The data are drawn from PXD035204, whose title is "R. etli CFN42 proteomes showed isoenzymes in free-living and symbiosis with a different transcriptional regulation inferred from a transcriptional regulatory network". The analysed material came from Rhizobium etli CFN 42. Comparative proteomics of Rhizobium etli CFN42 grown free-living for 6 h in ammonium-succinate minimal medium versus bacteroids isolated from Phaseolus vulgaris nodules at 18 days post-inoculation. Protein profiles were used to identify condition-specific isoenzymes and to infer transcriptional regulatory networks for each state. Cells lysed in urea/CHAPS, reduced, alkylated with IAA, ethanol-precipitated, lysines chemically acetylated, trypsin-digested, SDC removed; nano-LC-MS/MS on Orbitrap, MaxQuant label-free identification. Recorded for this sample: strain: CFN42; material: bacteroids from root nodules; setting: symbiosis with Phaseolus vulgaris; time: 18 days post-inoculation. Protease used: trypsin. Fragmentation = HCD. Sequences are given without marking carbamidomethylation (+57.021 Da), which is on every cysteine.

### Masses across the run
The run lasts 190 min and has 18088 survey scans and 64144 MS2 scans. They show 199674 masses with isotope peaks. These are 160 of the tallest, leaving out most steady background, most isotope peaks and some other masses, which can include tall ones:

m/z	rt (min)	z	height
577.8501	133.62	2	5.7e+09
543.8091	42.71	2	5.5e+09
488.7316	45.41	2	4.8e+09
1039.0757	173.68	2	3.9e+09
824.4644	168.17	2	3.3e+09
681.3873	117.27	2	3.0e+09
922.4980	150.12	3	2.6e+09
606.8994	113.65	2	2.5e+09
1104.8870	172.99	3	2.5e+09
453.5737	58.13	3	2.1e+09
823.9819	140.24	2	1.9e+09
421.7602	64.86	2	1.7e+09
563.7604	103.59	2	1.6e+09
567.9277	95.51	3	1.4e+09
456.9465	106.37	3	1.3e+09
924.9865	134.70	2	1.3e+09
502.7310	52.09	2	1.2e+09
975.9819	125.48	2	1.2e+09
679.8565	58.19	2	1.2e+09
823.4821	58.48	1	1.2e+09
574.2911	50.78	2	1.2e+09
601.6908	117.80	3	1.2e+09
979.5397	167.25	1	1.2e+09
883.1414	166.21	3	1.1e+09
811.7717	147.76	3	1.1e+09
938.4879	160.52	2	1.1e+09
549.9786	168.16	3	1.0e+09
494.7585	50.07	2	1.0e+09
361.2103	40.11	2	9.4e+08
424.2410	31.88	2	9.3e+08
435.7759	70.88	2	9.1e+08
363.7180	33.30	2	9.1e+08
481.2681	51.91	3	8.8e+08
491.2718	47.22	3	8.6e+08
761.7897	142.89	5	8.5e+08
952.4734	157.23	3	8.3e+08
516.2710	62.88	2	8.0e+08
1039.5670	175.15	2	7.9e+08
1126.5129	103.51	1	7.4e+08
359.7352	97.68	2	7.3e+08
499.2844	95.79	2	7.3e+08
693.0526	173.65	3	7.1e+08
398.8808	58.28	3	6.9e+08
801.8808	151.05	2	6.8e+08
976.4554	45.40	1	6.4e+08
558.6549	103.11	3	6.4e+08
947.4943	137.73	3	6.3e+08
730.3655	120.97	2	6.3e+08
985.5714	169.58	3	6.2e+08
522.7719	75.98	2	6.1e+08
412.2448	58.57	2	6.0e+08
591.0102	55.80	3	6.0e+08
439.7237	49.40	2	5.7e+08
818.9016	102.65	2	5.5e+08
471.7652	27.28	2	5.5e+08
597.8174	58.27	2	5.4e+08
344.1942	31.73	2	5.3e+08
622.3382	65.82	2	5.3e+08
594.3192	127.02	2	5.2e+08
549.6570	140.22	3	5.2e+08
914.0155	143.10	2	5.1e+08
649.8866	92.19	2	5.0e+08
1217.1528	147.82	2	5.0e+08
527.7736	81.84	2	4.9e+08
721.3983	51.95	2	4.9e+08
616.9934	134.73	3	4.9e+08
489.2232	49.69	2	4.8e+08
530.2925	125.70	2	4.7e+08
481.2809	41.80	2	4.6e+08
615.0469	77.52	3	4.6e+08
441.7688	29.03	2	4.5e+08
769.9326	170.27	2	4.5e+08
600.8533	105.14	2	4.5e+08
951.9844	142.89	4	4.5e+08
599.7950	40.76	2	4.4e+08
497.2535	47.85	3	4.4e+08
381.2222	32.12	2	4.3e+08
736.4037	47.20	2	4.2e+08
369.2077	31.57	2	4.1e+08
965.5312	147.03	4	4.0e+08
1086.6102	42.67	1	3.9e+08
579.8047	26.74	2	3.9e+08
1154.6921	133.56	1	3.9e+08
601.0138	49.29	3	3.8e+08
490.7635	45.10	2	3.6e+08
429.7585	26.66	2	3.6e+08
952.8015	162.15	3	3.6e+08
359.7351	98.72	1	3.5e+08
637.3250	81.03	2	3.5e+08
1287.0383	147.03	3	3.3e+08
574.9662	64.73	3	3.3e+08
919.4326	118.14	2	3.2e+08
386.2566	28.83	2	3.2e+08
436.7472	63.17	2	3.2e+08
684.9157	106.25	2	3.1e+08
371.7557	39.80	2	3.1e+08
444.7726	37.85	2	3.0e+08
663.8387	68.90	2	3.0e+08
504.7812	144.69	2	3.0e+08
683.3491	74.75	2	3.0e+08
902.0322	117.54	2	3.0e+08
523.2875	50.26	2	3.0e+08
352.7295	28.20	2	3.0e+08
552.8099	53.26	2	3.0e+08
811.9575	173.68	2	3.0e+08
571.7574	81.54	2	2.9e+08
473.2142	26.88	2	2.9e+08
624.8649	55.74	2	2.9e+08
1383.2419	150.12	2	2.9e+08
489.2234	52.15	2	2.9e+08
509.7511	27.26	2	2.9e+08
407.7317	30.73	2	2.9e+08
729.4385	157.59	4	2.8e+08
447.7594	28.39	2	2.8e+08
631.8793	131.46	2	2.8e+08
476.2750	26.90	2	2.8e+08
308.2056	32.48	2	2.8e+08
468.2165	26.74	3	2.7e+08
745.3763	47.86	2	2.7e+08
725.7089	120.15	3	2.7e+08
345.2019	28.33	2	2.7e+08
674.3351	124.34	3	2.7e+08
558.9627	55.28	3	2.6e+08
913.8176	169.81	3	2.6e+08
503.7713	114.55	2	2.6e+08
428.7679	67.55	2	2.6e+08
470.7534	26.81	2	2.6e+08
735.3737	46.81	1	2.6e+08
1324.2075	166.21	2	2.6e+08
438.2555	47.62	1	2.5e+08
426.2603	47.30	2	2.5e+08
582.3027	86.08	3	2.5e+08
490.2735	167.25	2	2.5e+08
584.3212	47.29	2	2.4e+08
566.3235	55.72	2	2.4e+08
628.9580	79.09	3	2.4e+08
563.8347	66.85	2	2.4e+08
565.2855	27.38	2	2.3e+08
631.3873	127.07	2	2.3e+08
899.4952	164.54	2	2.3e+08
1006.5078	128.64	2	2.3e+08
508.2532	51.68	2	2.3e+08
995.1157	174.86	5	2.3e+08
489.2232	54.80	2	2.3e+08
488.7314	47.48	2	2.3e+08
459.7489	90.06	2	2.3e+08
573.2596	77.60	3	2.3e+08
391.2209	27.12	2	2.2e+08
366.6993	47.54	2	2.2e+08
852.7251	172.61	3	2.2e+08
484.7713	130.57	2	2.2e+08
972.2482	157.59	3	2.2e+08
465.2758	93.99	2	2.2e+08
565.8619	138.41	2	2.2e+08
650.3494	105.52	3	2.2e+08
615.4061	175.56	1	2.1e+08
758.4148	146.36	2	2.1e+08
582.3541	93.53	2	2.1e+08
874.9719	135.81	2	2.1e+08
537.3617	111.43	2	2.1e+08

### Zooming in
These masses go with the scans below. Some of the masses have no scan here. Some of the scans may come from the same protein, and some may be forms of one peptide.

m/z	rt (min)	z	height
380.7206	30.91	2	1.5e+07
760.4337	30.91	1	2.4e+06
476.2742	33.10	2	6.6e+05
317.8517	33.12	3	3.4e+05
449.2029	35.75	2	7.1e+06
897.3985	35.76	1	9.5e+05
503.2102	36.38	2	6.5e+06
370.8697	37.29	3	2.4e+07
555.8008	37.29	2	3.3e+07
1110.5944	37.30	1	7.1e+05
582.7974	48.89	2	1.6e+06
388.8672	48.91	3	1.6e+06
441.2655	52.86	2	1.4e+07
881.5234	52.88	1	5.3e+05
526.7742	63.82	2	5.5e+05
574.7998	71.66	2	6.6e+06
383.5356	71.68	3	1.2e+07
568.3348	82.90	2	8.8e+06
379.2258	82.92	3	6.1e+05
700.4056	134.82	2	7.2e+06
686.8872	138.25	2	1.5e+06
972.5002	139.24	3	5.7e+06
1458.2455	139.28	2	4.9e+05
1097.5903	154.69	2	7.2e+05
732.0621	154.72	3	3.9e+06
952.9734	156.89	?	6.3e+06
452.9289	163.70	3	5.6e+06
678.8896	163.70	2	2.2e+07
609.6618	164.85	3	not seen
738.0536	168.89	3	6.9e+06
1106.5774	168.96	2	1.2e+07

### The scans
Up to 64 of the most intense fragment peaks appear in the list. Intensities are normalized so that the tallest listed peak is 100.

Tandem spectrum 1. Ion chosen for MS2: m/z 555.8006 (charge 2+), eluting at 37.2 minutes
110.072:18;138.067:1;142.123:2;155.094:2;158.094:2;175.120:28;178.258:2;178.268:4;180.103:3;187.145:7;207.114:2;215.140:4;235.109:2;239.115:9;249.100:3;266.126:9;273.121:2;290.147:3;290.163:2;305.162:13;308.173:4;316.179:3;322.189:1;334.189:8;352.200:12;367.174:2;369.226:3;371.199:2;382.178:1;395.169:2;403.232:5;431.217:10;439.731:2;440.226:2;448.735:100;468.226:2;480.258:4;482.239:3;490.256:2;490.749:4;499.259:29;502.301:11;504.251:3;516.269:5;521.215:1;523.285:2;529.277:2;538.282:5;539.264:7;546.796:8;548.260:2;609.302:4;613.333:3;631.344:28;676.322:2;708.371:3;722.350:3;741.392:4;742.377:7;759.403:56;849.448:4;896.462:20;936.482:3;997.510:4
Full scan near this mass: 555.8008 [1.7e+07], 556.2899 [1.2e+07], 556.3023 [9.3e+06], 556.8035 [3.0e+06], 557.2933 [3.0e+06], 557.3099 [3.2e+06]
Fragment annotation: y1 +R at 175.12; y2 +D at 290.15; y3 +L at 403.23; y4 +V at 502.30; y5 +E at 631.34; y5^2 at 316.18; y6 +Q at 759.40; y7 +H at 896.46; y7^2 at 448.74; y8 +T at 997.51; y8^2 at 499.26; b2 +LT at 215.14; b3 +H at 352.20; b4 +Q at 480.26; b5 +E at 609.30; b6 +V at 708.37; b8 +LD at 936.48; y1-NH3 at 158.09; y2-NH3 at 273.12; y5-H2O at 613.33; y6-H2O at 741.39; y6-NH3 at 742.38; y6-H2O^2 at 371.20; y7-H2O^2 at 439.73; y7-NH3^2 at 440.23; y8-H2O^2 at 490.26; y8-NH3^2 at 490.75; b3-H2O at 334.19; a2 at 187.15; p-H2O^2 at 546.80; internal-TH at 239.12; internal-HQ at 266.13; internal-THQ at 367.17; internal-HQE at 395.17; H immonium at 110.07
Plausible peptides: {"LTHQEVLDR": 0.99}
Source protein: Uridylate kinase (pyrH, Q2K8Y5)

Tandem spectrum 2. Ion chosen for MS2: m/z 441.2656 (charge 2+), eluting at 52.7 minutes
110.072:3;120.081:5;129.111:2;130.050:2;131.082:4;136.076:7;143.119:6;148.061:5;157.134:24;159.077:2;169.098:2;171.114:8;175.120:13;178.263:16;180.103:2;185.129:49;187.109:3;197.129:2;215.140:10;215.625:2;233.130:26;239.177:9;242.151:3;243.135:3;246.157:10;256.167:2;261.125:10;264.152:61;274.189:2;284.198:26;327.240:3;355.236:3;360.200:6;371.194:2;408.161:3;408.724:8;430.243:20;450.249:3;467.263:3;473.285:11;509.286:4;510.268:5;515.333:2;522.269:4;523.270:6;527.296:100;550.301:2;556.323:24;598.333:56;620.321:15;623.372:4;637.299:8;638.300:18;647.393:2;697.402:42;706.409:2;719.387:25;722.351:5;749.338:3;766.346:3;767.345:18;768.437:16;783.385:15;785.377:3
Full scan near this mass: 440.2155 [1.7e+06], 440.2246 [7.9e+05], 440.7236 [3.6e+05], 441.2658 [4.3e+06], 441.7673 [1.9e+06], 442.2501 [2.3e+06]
Fragment annotation: y1 +R at 175.12; y4 +PAS at 430.24; y4^2 at 215.63; y5 +P at 527.30; y5^2 at 264.15; y6 +A at 598.33; y7 +V at 697.40; y8 +A at 768.44; b2 +LA at 185.13; b3 +V at 284.20; b4 +A at 355.24; y5-H2O at 509.29; y5-NH3 at 510.27; a2 at 157.13; a4 at 327.24; internal-AS-CO at 131.08; internal-AV-CO at 143.12; internal-AS at 159.08; internal-AP at 169.10; internal-AV at 171.11; internal-AVA at 242.15
Plausible peptides: {"LAVAPPASR": 0.99}
Source protein: Sarcosine oxidase gamma subunit protein (soxGch, Q2K481)

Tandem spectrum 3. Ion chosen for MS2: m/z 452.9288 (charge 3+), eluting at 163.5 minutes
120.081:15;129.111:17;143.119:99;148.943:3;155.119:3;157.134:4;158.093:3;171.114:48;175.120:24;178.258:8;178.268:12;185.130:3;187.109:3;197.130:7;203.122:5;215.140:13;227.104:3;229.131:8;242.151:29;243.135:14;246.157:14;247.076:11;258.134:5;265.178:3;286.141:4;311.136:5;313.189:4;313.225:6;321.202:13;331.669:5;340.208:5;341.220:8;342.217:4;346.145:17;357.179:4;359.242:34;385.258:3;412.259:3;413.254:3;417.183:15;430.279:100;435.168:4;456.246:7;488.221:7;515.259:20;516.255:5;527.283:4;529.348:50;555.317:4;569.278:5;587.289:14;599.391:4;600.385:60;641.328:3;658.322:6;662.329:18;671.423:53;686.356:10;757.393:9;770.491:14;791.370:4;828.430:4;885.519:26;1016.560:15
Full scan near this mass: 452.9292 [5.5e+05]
Fragment annotation: y1 +R at 175.12; y2 +A at 246.16; y3 +L at 359.24; y4 +A at 430.28; y5 +V at 529.35; y5^2 at 265.18; y6 +A at 600.39; y7 +A at 671.42; y8 +V at 770.49; y9 +D at 885.52; y10 +M at 1016.56; b2 +GL at 171.11; b3 +A at 242.15; b4 +V at 341.22; b6 +MD at 587.29; b7 +V at 686.36; b8 +A at 757.39; b9 +A at 828.43; y1-NH3 at 158.09; y2-NH3 at 229.13; y3-NH3 at 342.22; y4-NH3 at 413.25; b6-H2O at 569.28; a2 at 143.12; a4 at 313.23; internal-LA-CO at 157.13; internal-LA at 185.13; internal-MD at 247.08; internal-DVA at 286.14; internal-AAVA at 313.19; internal-VMD at 346.15; internal-DVAA at 357.18; internal-AVMD at 417.18
Plausible peptides: {"GLAVMDVAAVALAR": 0.99}
Source protein: Uridylate kinase (pyrH, Q2K8Y5)

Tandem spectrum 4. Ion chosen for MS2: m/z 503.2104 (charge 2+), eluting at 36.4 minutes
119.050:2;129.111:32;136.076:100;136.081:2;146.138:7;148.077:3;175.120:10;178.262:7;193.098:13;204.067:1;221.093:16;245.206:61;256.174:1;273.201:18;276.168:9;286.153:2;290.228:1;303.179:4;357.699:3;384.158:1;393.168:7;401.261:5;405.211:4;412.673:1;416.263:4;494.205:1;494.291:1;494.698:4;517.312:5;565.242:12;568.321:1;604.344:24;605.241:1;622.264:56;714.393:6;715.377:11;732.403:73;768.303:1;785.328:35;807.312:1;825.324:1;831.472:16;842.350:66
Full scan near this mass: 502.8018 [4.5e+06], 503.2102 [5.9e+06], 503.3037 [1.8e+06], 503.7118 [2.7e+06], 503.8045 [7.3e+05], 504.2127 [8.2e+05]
Fragment annotation: y1 +R at 175.12; y2 +T at 276.17; y3 +E at 405.21; y4 +C at 565.24; y5 +G at 622.26; y6 +Y at 785.33; y6^2 at 393.17; y7 +G at 842.35; b2 +YG at 221.09; b3 +Y at 384.16; y5-NH3 at 605.24; y6-NH3 at 768.30; y7-NH3 at 825.32; y7-H2O^2 at 412.67; a2 at 193.10; p-H2O^2 at 494.21; p-NH3^2 at 494.70; Y immonium at 136.08
Plausible peptides: {"YGYGCETR": 0.99}
Source protein: Hydroxypyruvate reductase protein (ttuD, Q2K997)

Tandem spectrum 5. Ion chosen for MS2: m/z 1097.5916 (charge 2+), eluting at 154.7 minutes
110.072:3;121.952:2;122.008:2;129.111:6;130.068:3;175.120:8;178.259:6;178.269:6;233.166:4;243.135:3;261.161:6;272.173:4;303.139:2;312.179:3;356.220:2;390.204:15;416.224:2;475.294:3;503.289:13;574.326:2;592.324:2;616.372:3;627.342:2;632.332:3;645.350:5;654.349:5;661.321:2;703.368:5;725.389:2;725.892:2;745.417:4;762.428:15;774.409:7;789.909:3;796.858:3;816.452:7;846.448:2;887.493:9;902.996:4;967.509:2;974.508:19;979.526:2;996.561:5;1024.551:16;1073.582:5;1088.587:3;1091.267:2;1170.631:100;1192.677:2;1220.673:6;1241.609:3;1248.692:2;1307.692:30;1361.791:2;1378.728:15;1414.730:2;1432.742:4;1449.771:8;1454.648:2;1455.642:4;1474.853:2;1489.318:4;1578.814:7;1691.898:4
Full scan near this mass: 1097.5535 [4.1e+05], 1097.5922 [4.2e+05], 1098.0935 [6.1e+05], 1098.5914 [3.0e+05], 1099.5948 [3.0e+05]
Fragment annotation: y1 +R at 175.12; y6 at 592.32; y8 +AV at 762.43; y10 +PD at 974.51; y11 +V at 1073.58; y12 +P at 1170.63; y13 +H at 1307.69; y13^2 at 654.35; y14 +A at 1378.73; y15 +A at 1449.77; y15^2 at 725.39; y16 +E at 1578.81; y16^2 at 789.91; y17 +I at 1691.90; y17^2 at 846.45; y18^2 +I at 903.00; y19^2 +E at 967.51; b2 +FI at 261.16; b3 +E at 390.20; b4 +I at 503.29; b5 +I at 616.37; b6 +E at 745.42; b7 +A at 816.45; b8 +A at 887.49; b9 +H at 1024.55; b11 +PV at 1220.67; b13 +PD at 1432.74; y13-H2O^2 at 645.35; b13-H2O at 1414.73; a2 at 233.17; a4 at 475.29; a9 at 996.56; a11 at 1192.68; p-H2O^2 at 1088.59; internal-IE at 243.14; internal-IEI at 356.22; H immonium at 110.07; y15^2 isotope at 725.89
Plausible peptides: {"FIEIIEAAHPVPDAVGFAAAR": 0.99}
Source protein: Hydroxypyruvate reductase protein (ttuD, Q2K997)

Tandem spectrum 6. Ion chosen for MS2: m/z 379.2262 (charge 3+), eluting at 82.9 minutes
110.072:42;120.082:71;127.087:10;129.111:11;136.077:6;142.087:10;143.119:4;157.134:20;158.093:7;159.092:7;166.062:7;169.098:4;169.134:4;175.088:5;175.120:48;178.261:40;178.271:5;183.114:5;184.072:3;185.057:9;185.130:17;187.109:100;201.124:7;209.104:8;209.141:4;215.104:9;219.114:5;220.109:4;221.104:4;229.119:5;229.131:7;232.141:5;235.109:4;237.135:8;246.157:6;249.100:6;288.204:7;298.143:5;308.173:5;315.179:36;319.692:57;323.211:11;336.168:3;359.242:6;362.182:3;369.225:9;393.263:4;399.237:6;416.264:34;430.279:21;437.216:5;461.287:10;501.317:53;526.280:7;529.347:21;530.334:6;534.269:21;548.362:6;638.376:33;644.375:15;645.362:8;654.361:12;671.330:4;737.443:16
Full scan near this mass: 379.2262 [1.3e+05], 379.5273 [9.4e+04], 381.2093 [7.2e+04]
Fragment annotation: y1 +R at 175.12; y2 +A at 246.16; y3 +I at 359.24; y4 +A at 430.28; y5 +A at 501.32; y6 +H at 638.38; y6^2 at 319.69; y7 +V at 737.44; y7^2 at 369.23; y9^2 +AL at 461.29; b2 +DV at 215.10; y1-NH3 at 158.09; y2-NH3 at 229.13; a2 at 187.11; internal-AL-CO at 157.13; internal-AL at 185.13; internal-HA at 209.10; internal-VH-CO at 209.14; internal-VH at 237.14; internal-VHA at 308.17; H immonium at 110.07
Plausible peptides: {"DVALVHAAIAR": 0.99}
Source protein: Hydroxypyruvate reductase protein (ttuD, Q2K997)

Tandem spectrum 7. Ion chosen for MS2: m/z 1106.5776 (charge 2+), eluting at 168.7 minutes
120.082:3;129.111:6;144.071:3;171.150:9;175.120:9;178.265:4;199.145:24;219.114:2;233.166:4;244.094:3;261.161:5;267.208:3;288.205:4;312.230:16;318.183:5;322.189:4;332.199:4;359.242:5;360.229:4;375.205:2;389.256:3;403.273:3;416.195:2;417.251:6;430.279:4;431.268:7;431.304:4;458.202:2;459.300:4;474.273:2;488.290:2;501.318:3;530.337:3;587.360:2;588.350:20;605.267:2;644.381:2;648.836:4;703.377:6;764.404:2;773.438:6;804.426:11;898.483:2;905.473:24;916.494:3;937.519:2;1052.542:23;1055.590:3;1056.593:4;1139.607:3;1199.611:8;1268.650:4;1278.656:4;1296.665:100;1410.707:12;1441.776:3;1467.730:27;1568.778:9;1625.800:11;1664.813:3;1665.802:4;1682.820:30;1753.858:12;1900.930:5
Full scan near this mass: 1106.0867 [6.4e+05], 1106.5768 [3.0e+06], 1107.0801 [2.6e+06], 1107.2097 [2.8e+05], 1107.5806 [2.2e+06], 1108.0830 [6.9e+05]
Fragment annotation: y1 +R at 175.12; y2 +L at 288.21; y3 +A at 359.24; y4 +A at 430.28; y5 +A at 501.32; y6 +S at 588.35; y7 +D at 703.38; y8 +T at 804.43; y9 +T at 905.47; y10 +F at 1052.54; y11 +F at 1199.61; y12 +P at 1296.67; y12^2 at 648.84; y13 +N at 1410.71; y14 +G at 1467.73; y15 +T at 1568.78; y16 +G at 1625.80; y17 +G at 1682.82; y18 +A at 1753.86; y19 +F at 1900.93; b2 +VV at 199.15; b3 +I at 312.23; b4 +F at 459.30; b5 +A at 530.34; b6 +G at 587.36; b7 +G at 644.38; b10 +TGN at 916.49; y12-H2O at 1278.66; y17-H2O at 1664.81; y17-NH3 at 1665.80; b10-H2O at 898.48; a2 at 171.15; a4 at 431.30; internal-FA at 219.11; internal-IF-CO at 233.17; internal-IF at 261.16; internal-IFA at 332.20; internal-VIF at 360.23; internal-GNPF at 416.20; internal-VIFA at 431.27; F immonium at 120.08
Plausible peptides: {"VVIFAGGTGNPFFTTDSAAALR": 0.99}
Source protein: Uridylate kinase (pyrH, Q2K8Y5)

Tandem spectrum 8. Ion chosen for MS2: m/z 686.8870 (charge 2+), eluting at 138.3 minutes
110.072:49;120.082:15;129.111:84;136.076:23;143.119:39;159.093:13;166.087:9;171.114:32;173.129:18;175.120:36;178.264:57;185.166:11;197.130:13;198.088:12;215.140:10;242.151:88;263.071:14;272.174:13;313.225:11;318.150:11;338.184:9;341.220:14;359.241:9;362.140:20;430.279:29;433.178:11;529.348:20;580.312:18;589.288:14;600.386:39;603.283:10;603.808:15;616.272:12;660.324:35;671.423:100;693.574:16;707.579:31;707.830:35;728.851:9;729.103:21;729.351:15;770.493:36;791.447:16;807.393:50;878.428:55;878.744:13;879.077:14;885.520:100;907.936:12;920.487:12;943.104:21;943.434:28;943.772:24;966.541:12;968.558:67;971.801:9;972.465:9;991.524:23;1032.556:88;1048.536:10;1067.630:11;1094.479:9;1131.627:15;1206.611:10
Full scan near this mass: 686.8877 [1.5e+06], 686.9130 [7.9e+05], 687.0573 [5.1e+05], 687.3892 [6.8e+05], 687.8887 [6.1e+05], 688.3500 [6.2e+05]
Compared with scan 3, the neutral mass is about 15.99 Da heavier. Shared peaks include scan 3's y1, y3, y4, y5, y6, y7, y8 and y9. Moved by the same mass: that scan's b6 to 603.28, y10 to 1032.56.
Fragment annotation: y1 +R at 175.12; y3 +LA at 359.24; y4 +A at 430.28; y5 +V at 529.35; y6 +A at 600.39; y7 +A at 671.42; y8 +V at 770.49; y9 +D at 885.52; y10 +M(ox) at 1032.56; y11 +V at 1131.63; b2 +GL at 171.11; b3 +A at 242.15; b4 +V at 341.22; b6 +M(ox)D at 603.28; y10-CH4SO at 968.56; y11-CH4SO at 1067.63; a2 at 143.12; a4 at 313.23; internal-AVM(ox) at 318.15; internal-VM(ox)D at 362.14; internal-AVM(ox)D at 433.18
Plausible peptides: {"GLAVM(ox)DVAAVALAR": 0.99}
Source protein: Uridylate kinase (pyrH, Q2K8Y5)

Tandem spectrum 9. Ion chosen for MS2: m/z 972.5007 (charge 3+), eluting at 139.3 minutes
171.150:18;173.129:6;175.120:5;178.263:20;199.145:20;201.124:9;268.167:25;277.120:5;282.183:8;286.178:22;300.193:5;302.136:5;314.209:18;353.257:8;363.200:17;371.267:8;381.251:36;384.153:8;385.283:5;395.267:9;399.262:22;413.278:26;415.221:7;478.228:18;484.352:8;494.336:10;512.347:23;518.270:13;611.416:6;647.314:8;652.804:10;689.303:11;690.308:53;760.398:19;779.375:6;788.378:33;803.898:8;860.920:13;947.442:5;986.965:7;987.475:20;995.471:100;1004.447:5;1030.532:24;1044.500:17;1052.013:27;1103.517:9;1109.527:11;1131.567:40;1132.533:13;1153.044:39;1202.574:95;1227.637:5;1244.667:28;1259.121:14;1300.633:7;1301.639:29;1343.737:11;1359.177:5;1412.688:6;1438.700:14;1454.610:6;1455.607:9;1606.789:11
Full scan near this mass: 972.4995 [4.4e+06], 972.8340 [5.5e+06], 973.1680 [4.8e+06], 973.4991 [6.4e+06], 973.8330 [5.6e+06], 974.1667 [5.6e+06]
Fragment annotation: y1 +R at 175.12; y3 +ST at 363.20; y4 +D at 478.23; y6 +PD at 690.31; y9 +PTV at 987.48; y10 +G at 1044.50; y12 +AS at 1202.57; y13 +V at 1301.64; y14 +H at 1438.70; y16 +PA at 1606.79; y16^2 at 803.90; y17^2 +N at 860.92; y20^2 +PGD at 995.47; y21^2 +I at 1052.01; y22^2 +D at 1109.53; y23^2 +S at 1153.04; y25^2 +IV at 1259.12; y27^2 +SL at 1359.18; b2 +VV at 199.15; b3 +S at 286.18; b4 +L at 399.26; b5 +I at 512.35; b6 +V at 611.42; y20-NH3^2 at 986.97; b3-H2O at 268.17; b4-H2O at 381.25; b5-H2O at 494.34; a2 at 171.15; a4 at 371.27; a5 at 484.35; internal-SL-CO at 173.13; internal-SL at 201.12; internal-VSL-H2O at 282.18; internal-VSL at 300.19; internal-VSD at 302.14; internal-SLI at 314.21; internal-PGDN at 384.15; internal-VSLI at 413.28; internal-IVSD at 415.22
Plausible peptides: {"VVSLIVSDIPGDNPAHVASGPTVPDDSTR": 0.99}
Source protein: Hydroxypyruvate reductase protein (ttuD, Q2K997)

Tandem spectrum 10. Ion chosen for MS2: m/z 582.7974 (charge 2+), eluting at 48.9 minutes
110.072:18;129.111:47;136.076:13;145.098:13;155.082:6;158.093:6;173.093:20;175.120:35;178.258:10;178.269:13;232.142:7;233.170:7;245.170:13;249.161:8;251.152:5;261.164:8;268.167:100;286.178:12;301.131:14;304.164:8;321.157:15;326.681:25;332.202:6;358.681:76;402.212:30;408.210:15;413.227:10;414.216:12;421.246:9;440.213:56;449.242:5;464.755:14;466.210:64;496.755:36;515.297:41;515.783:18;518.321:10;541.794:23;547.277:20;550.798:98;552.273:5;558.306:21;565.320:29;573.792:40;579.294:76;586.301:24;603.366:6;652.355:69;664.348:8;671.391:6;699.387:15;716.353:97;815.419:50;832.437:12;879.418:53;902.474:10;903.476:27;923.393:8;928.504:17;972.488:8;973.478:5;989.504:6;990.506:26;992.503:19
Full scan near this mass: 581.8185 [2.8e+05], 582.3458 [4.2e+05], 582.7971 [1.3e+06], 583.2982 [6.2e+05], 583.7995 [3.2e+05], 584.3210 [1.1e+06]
Fragment annotation: y1 +R at 175.12; y2 +G at 232.14; y4 +SM(ox) at 466.21; y5 +L at 579.29; y6 +H at 716.35; y6^2 at 358.68; y7 +Y at 879.42; y7^2 at 440.21; y8 +L at 992.50; y8^2 at 496.76; y9^2 +T at 547.28; b2 +AT at 173.09; b3 +L at 286.18; b4 +Y at 449.24; b5 +H at 586.30; b6 +L at 699.39; y1-NH3 at 158.09; y4-CH4SO at 402.21; y5-CH4SO at 515.30; y6-CH4SO at 652.36; y6-CH4SO^2 at 326.68; y7-CH4SO at 815.42; y7-CH4SO^2 at 408.21; y8-CH4SO at 928.50; y8-CH4SO^2 at 464.76; b2-H2O at 155.08; b3-H2O at 268.17; a2 at 145.10; a4 at 421.25; a5 at 558.31; a6 at 671.39; p-CH4SO^2 at 550.80; p-H2O^2 at 573.79; internal-HL at 251.15; internal-YH at 301.13; internal-LYH at 414.22; H immonium at 110.07; Y immonium at 136.08
Plausible peptides: {"ATLYHLSM(ox)GR": 0.99}
Source protein: Uridylate kinase (pyrH, Q2K8Y5)

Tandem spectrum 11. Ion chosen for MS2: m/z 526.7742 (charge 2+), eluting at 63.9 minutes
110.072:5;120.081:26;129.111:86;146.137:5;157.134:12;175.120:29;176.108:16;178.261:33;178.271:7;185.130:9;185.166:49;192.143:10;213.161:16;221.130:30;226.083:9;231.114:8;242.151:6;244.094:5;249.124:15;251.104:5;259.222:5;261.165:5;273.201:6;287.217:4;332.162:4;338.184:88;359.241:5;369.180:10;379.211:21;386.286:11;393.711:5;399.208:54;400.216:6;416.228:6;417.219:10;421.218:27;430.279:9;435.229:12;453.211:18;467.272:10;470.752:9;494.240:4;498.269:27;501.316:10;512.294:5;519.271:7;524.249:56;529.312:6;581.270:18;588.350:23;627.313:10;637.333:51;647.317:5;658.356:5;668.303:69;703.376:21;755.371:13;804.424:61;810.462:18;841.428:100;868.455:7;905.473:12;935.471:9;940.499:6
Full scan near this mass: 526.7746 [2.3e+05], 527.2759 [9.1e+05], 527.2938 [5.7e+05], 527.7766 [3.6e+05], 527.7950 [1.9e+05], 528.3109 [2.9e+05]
Compared with scan 7, the neutral mass is about 1159.61 Da lighter. The peaks in common include scan 7's y1, y3, y4, y5, y6, y7, y8 and y9.
Fragment annotation: y1 +R at 175.12; y3 +AL at 359.24; y4 +A at 430.28; y5 +A at 501.32; y6 +S at 588.35; y7 +D at 703.38; y8 +T at 804.42; y9 +T at 905.47; b2 +FT at 249.12; y8-H2O^2 at 393.71; b2-H2O at 231.11; b3-H2O at 332.16; a2 at 221.13; F immonium at 120.08
Plausible peptides: {"FTTDSAAALR": 0.99}
Source protein: Uridylate kinase (pyrH, Q2K8Y5)

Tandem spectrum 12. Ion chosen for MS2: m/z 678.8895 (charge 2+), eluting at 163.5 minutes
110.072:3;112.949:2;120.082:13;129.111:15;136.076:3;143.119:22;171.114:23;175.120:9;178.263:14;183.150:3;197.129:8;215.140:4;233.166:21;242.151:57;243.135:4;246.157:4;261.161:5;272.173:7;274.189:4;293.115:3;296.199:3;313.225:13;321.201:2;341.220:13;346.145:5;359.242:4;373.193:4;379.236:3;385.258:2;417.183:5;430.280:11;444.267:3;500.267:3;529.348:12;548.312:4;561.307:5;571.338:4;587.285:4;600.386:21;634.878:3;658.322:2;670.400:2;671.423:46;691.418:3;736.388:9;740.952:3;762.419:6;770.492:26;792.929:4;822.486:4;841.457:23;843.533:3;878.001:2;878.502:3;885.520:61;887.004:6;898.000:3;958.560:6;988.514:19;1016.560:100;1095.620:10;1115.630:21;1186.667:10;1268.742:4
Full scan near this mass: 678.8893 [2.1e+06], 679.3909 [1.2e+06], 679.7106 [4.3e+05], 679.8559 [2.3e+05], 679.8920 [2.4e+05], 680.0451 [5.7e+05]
The same neutral mass as scan 3, in a different charge state and at about the same time. Shared peaks include that scan's y3, y4, y5, y6, y7, y8, y9 and y10.
Fragment annotation: y1 +R at 175.12; y2 +A at 246.16; y3 +L at 359.24; y4 +A at 430.28; y5 +V at 529.35; y6 +A at 600.39; y7 +A at 671.42; y8 +V at 770.49; y9 +D at 885.52; y10 +M at 1016.56; y11 +V at 1115.63; y12 +A at 1186.67; b2 +GL at 171.11; b3 +A at 242.15; b4 +V at 341.22; b6 +MD at 587.29; y10-NH3^2 at 500.27; a2 at 143.12; a4 at 313.23; internal-VMD at 346.15; internal-AVMD at 417.18
Plausible peptides: {"GLAVMDVAAVALAR": 0.99}
Source protein: Uridylate kinase (pyrH, Q2K8Y5)

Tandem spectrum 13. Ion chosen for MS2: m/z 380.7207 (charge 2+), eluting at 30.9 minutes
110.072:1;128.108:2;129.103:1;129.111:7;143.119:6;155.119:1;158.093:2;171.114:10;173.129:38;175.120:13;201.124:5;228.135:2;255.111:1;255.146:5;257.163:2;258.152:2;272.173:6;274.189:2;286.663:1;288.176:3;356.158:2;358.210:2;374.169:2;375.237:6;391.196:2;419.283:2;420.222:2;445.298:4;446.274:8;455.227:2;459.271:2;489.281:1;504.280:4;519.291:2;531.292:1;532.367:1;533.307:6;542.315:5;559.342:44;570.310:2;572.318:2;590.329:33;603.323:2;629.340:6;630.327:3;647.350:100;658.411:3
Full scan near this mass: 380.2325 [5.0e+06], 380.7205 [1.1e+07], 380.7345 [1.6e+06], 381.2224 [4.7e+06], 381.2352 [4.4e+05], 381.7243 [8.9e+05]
Fragment annotation: y1 +R at 175.12; y2 +V at 274.19; y3 +T at 375.24; y4 +A at 446.27; y5 +S at 533.31; y6 +G at 590.33; y7 +G at 647.35; b2 +LG at 171.11; b3 +G at 228.14; y1-NH3 at 158.09; y2-NH3 at 257.16; y3-NH3 at 358.21; y5-H2O^2 at 258.15; y6-H2O at 572.32; y6-H2O^2 at 286.66; y7-H2O at 629.34; y7-NH3 at 630.33; a2 at 143.12; internal-TV-CO at 173.13; internal-TV at 201.12
Plausible peptides: {"LGGSATVR": 0.99}
Source protein: Sarcosine oxidase gamma subunit protein (soxGch, Q2K481)

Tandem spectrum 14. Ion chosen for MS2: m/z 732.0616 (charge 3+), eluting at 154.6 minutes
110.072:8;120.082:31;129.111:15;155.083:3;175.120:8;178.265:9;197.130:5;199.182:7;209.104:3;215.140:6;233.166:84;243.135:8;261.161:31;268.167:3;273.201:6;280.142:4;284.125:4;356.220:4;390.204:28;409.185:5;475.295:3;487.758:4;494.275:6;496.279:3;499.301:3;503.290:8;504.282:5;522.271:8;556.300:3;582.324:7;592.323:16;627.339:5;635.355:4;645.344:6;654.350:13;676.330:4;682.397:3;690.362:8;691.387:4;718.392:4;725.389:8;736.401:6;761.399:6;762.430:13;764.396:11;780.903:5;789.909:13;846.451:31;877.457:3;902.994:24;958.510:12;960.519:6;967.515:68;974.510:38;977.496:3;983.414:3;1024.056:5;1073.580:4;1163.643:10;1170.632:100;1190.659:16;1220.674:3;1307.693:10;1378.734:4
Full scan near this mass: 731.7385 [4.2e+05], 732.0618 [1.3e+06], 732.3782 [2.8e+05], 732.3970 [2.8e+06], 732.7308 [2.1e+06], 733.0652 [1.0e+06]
Same neutral mass as scan 5, in a different charge state and at about the same time. Recurring here: scan 5's y13, y13^2, y14, y15^2, y16^2, y17^2, y18^2 and y19^2.
Fragment annotation: y1 +R at 175.12; y6 at 592.32; y7 +V at 691.39; y8 +A at 762.43; y9 +D at 877.46; y10 +P at 974.51; y10^2 at 487.76; y11 +V at 1073.58; y12 +P at 1170.63; y13 +H at 1307.69; y13^2 at 654.35; y14 +A at 1378.73; y15^2 +A at 725.39; y16^2 +E at 789.91; y17^2 +I at 846.45; y18^2 +I at 902.99; y19^2 +E at 967.52; y20^2 +I at 1024.06; b2 +FI at 261.16; b3 +E at 390.20; b4 +I at 503.29; b11 at 1220.67; y13-H2O^2 at 645.34; y16-H2O^2 at 780.90; y19-H2O^2 at 958.51; a2 at 233.17; a4 at 475.30; internal-PV at 197.13; internal-AH at 209.10; internal-IE-CO at 215.14; internal-IE at 243.14; internal-AAH at 280.14; internal-PDA at 284.13; internal-IEI at 356.22; internal-EAAH at 409.19; H immonium at 110.07; F immonium at 120.08
Plausible peptides: {"FIEIIEAAHPVPDAVGFAAAR": 0.99}
Source protein: Hydroxypyruvate reductase protein (ttuD, Q2K997)

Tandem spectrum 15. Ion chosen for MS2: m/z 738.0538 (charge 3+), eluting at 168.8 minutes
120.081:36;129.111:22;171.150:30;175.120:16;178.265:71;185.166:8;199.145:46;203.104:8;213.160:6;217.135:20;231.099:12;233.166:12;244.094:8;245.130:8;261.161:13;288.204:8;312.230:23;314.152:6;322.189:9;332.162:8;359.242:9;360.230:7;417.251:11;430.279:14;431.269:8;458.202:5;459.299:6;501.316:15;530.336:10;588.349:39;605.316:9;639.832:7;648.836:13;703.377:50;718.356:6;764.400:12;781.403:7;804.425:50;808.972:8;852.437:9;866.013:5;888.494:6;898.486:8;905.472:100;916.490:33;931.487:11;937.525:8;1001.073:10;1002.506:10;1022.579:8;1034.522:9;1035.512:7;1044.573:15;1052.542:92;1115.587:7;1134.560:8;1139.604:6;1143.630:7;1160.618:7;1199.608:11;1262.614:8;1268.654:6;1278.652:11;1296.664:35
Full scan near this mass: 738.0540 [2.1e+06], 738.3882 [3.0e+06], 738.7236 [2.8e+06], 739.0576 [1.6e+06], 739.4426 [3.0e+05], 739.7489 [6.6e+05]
The same neutral mass as scan 7, at another charge and at about the same time. The peaks in common include scan 7's y6, y7, y8, y9, y10, y11, y12 and y12^2.
Fragment annotation: y1 +R at 175.12; y2 +L at 288.20; y3 +A at 359.24; y4 +A at 430.28; y5 +A at 501.32; y6 +S at 588.35; y7 +D at 703.38; y8 +T at 804.43; y9 +T at 905.47; y10 +F at 1052.54; y11 +F at 1199.61; y12 +P at 1296.66; y12^2 at 648.84; b2 +VV at 199.15; b3 +I at 312.23; b4 +F at 459.30; b5 +A at 530.34; b10 at 916.49; b12 +PF at 1160.62; y10-H2O at 1034.52; y10-NH3 at 1035.51; y12-H2O at 1278.65; y12-H2O^2 at 639.83; b10-H2O at 898.49; a2 at 171.15; a10 at 888.49; internal-VI-CO at 185.17; internal-TT at 203.10; internal-VI at 213.16; internal-PF-CO at 217.14; internal-IF-CO at 233.17; internal-PF at 245.13; internal-IF at 261.16; internal-VIF at 360.23; internal-VIFA at 431.27; F immonium at 120.08
Plausible peptides: {"VVIFAGGTGNPFFTTDSAAALR": 0.99}
Source protein: Uridylate kinase (pyrH, Q2K8Y5)

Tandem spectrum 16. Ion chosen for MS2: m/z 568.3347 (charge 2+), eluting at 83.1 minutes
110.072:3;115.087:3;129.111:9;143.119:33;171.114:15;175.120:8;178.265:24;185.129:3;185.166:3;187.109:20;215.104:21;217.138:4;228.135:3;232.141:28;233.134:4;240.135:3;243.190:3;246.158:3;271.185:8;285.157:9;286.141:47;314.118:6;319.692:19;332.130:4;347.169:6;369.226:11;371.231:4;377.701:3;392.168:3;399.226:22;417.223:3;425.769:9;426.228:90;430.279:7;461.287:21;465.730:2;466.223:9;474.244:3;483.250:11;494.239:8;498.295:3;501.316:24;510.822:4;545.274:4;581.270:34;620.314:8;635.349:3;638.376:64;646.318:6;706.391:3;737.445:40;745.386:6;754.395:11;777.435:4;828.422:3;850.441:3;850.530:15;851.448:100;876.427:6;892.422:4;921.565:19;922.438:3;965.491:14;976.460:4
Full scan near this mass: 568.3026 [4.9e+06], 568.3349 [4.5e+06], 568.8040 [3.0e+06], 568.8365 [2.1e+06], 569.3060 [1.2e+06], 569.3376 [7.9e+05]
Same neutral mass as scan 6, in a different charge state and at about the same time. Shared peaks include that scan's y2, y4, y5, y6, y6^2, y7, y7^2 and y9^2.
Fragment annotation: y1 +R at 175.12; y2 +A at 246.16; y4 +AI at 430.28; y5 +A at 501.32; y6 +H at 638.38; y6^2 at 319.69; y7 +V at 737.45; y7^2 at 369.23; y8 +L at 850.53; y8^2 at 425.77; y9 +A at 921.57; y9^2 at 461.29; y10^2 +V at 510.82; b2 +DV at 215.10; b3 +A at 286.14; b4 +L at 399.23; b5 +V at 498.30; b6 +H at 635.35; b7 +A at 706.39; b8 +A at 777.44; a2 at 187.11; a4 at 371.23; internal-VA-CO at 143.12; internal-VA at 171.11; internal-AL at 185.13; H immonium at 110.07
Plausible peptides: {"DVALVHAAIAR": 0.99}
Source protein: Hydroxypyruvate reductase protein (ttuD, Q2K997)
Another precursor seems to contribute: M(ox)IMVVDEAGR [z=2] - y2 at 232.14; b3 at 392.17; y6 at 646.32; y7 at 745.39; y8 at 876.43

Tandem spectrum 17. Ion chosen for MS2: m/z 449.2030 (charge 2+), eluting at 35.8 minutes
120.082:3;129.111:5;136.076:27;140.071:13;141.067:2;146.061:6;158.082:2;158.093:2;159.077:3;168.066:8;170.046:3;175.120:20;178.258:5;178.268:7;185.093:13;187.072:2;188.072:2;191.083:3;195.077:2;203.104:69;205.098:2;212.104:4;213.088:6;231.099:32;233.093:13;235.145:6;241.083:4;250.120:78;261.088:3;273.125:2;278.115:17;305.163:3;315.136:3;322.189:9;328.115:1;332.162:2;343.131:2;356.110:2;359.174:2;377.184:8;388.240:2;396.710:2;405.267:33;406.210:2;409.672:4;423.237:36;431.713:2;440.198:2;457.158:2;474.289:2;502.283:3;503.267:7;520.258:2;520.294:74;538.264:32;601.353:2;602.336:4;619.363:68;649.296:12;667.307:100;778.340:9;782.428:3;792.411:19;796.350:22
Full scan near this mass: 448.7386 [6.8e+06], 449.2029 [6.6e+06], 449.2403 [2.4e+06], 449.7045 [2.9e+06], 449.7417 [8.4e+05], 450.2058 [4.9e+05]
Fragment annotation: y1 +R at 175.12; y2 +F at 322.19; y3 +T at 423.24; y4 +D at 538.26; y5 +E at 667.31; y6 +E at 796.35; b2 +TE at 231.10; y1-NH3 at 158.09; y2-NH3 at 305.16; y3-NH3 at 406.21; y4-H2O at 520.26; y5-H2O at 649.30; y6-H2O at 778.34; b2-H2O at 213.09; b4-H2O at 457.16; a2 at 203.10; p-H2O^2 at 440.20; F immonium at 120.08
Plausible peptides: {"TEEDTFR": 0.99}
Source protein: Sarcosine oxidase gamma subunit protein (soxGch, Q2K481)

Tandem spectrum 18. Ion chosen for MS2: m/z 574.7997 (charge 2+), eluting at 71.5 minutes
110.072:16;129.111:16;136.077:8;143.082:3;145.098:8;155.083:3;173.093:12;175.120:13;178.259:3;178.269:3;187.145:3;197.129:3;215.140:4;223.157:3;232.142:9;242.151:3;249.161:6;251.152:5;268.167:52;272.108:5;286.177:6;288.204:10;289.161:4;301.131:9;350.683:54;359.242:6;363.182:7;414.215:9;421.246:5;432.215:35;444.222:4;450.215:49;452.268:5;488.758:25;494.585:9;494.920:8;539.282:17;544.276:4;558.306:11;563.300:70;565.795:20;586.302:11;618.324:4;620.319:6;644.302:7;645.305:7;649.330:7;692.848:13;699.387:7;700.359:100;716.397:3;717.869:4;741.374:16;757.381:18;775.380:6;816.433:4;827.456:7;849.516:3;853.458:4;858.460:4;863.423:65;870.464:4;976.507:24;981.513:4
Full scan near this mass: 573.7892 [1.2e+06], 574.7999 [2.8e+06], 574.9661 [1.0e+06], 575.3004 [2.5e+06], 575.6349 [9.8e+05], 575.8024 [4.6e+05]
Relative to scan 10, this peptide measures about 16.00 Da lighter. The peaks in common include that scan's b2, b3, b5, b6, y1 and y2. Moved by the same mass, divided by the ion's charge: that scan's y4 to 450.22, y5 to 563.30, y6 to 700.36, y6^2 to 350.68, y7 to 863.42.
Fragment annotation: y1 +R at 175.12; y2 +G at 232.14; y3 +M at 363.18; y4 +S at 450.22; y5 +L at 563.30; y6 +H at 700.36; y6^2 at 350.68; y7 +Y at 863.42; y7^2 at 432.22; y8 +L at 976.51; y8^2 at 488.76; y9^2 +T at 539.28; b2 +AT at 173.09; b3 +L at 286.18; b5 +YH at 586.30; b6 +L at 699.39; b2-H2O at 155.08; b3-H2O at 268.17; a2 at 145.10; a5 at 558.31; p-H2O^2 at 565.80; internal-TL-CO at 187.15; internal-TL-H2O at 197.13; internal-TL at 215.14; internal-HL-CO at 223.16; internal-HL at 251.15; internal-YH at 301.13; internal-LYH at 414.22; H immonium at 110.07; Y immonium at 136.08
Plausible peptides: {"ATLYHLSMGR": 0.99}
Source protein: Uridylate kinase (pyrH, Q2K8Y5)

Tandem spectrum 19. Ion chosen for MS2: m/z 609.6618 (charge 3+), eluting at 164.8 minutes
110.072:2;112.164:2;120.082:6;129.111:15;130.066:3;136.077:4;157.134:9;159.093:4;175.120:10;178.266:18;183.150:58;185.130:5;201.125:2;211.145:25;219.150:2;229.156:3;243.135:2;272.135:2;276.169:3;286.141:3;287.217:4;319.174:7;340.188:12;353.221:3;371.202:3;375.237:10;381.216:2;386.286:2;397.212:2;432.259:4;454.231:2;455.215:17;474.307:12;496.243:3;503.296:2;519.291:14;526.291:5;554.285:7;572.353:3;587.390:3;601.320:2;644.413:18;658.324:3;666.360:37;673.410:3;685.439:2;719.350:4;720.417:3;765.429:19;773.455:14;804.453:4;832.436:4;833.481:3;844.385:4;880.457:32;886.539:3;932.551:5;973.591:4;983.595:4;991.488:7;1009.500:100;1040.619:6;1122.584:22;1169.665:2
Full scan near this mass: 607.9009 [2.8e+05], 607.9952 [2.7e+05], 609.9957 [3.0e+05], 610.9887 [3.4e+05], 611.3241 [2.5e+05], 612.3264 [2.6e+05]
Fragment annotation: y1 +R at 175.12; y2 +T at 276.17; y3 +V at 375.24; y4 +V at 474.31; y5 +L at 587.39; y6 +G at 644.41; y7 +E at 773.46; y8 +I at 886.54; y9 +P at 983.60; y10 +G at 1040.62; y11 +E at 1169.67; b2 +AL at 185.13; b6 at 658.32; b8 +EG at 844.39; b5-H2O at 454.23; a2 at 157.13; W immonium at 159.09
Plausible peptides: {"ALESAWEGPIEGLVVTR": 0.99}
Source protein: Hydroxypyruvate reductase protein (ttuD, Q2K997)

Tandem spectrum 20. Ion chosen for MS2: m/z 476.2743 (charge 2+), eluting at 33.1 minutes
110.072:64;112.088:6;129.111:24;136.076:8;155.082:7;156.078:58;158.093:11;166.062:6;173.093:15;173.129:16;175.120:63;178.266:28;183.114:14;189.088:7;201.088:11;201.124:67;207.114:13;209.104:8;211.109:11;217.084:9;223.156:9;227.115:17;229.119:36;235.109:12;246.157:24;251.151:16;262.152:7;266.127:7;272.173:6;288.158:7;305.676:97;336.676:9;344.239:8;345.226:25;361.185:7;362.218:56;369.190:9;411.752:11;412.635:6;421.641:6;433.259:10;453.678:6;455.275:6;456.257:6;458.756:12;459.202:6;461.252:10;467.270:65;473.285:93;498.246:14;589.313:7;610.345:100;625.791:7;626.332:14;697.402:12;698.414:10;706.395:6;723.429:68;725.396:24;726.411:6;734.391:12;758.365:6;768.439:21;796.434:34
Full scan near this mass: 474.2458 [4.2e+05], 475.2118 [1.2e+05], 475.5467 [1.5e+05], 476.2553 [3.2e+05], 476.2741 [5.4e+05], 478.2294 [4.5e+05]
Fragment annotation: y1 +R at 175.12; y2 +A at 246.16; y3 +V at 345.23; y4 +Q at 473.29; y5 +H at 610.35; y5^2 at 305.68; y6 +L at 723.43; y6^2 at 362.22; y7^2 +V at 411.75; b2 +EV at 229.12; b6 at 706.40; y1-NH3 at 158.09; y4-H2O at 455.28; y4-NH3 at 456.26; b2-H2O at 211.11; b4-H2O at 461.25; b5-H2O at 589.31; a2 at 201.12; p-H2O^2 at 467.27; internal-LH-CO at 223.16; internal-LH at 251.15; internal-HQ at 266.13; H immonium at 110.07; R-NH3 immonium at 112.09
Plausible peptides: {"EVLHQVAR": 0.99}
Source protein: Probable two-component response regulator protein (RHE_PF00225, Q2JZ71)

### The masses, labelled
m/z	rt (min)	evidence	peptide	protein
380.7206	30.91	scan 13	LGGSATVR	soxGch
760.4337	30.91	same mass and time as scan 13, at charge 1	LGGSATVR	soxGch
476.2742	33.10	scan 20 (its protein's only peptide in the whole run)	EVLHQVAR	Probable two-component response regulator protein (Q2JZ71) (rests on one peptide)
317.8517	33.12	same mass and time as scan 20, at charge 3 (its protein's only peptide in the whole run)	EVLHQVAR	Probable two-component response regulator protein (Q2JZ71) (rests on one peptide)
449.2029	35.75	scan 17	TEEDTFR	soxGch
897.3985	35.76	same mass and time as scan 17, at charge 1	TEEDTFR	soxGch
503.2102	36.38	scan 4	YGYGCETR	ttuD
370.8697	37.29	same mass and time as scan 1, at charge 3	LTHQEVLDR	pyrH
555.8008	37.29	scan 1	LTHQEVLDR	pyrH
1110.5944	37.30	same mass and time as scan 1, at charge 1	LTHQEVLDR	pyrH
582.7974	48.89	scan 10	ATLYHLSM(ox)GR	pyrH
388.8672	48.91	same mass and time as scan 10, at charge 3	ATLYHLSM(ox)GR	pyrH
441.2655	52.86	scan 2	LAVAPPASR	soxGch
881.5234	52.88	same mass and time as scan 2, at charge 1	LAVAPPASR	soxGch
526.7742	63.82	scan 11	FTTDSAAALR	pyrH
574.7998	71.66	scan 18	ATLYHLSMGR	pyrH
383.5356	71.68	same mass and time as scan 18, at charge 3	ATLYHLSMGR	pyrH
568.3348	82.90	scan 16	DVALVHAAIAR	ttuD
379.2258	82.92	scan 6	DVALVHAAIAR	ttuD
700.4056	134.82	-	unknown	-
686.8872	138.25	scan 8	GLAVM(ox)DVAAVALAR	pyrH
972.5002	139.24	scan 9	VVSLIVSDIPGDNPAHVASGPTVPDDSTR	ttuD
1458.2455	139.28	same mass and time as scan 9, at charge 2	VVSLIVSDIPGDNPAHVASGPTVPDDSTR	ttuD
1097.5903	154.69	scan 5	FIEIIEAAHPVPDAVGFAAAR	ttuD
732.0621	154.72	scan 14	FIEIIEAAHPVPDAVGFAAAR	ttuD
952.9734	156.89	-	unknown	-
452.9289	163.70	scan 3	GLAVMDVAAVALAR	pyrH
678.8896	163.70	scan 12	GLAVMDVAAVALAR	pyrH
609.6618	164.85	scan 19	ALESAWEGPIEGLVVTR	ttuD
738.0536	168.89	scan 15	VVIFAGGTGNPFFTTDSAAALR	pyrH
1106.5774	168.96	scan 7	VVIFAGGTGNPFFTTDSAAALR	pyrH

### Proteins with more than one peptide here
- Scans 1, 3, 7, 8, 10, 11, 12, 15 and 18: 5 peptides of Uridylate kinase (pyrH, Q2K8Y5). These scans cover residues 119-150 and 185-207 of its 240 residues.
- Scans 2, 13 and 17: 3 peptides of Sarcosine oxidase gamma subunit protein (soxGch, Q2K481). These scans cover residues 15-31 and 152-158 of its 182 residues.
- Scans 4, 5, 6, 9, 14, 16 and 19: 5 peptides of Hydroxypyruvate reductase protein (ttuD, Q2K997). These scans cover residues 54-99, 178-206 and 285-295 of its 421 residues.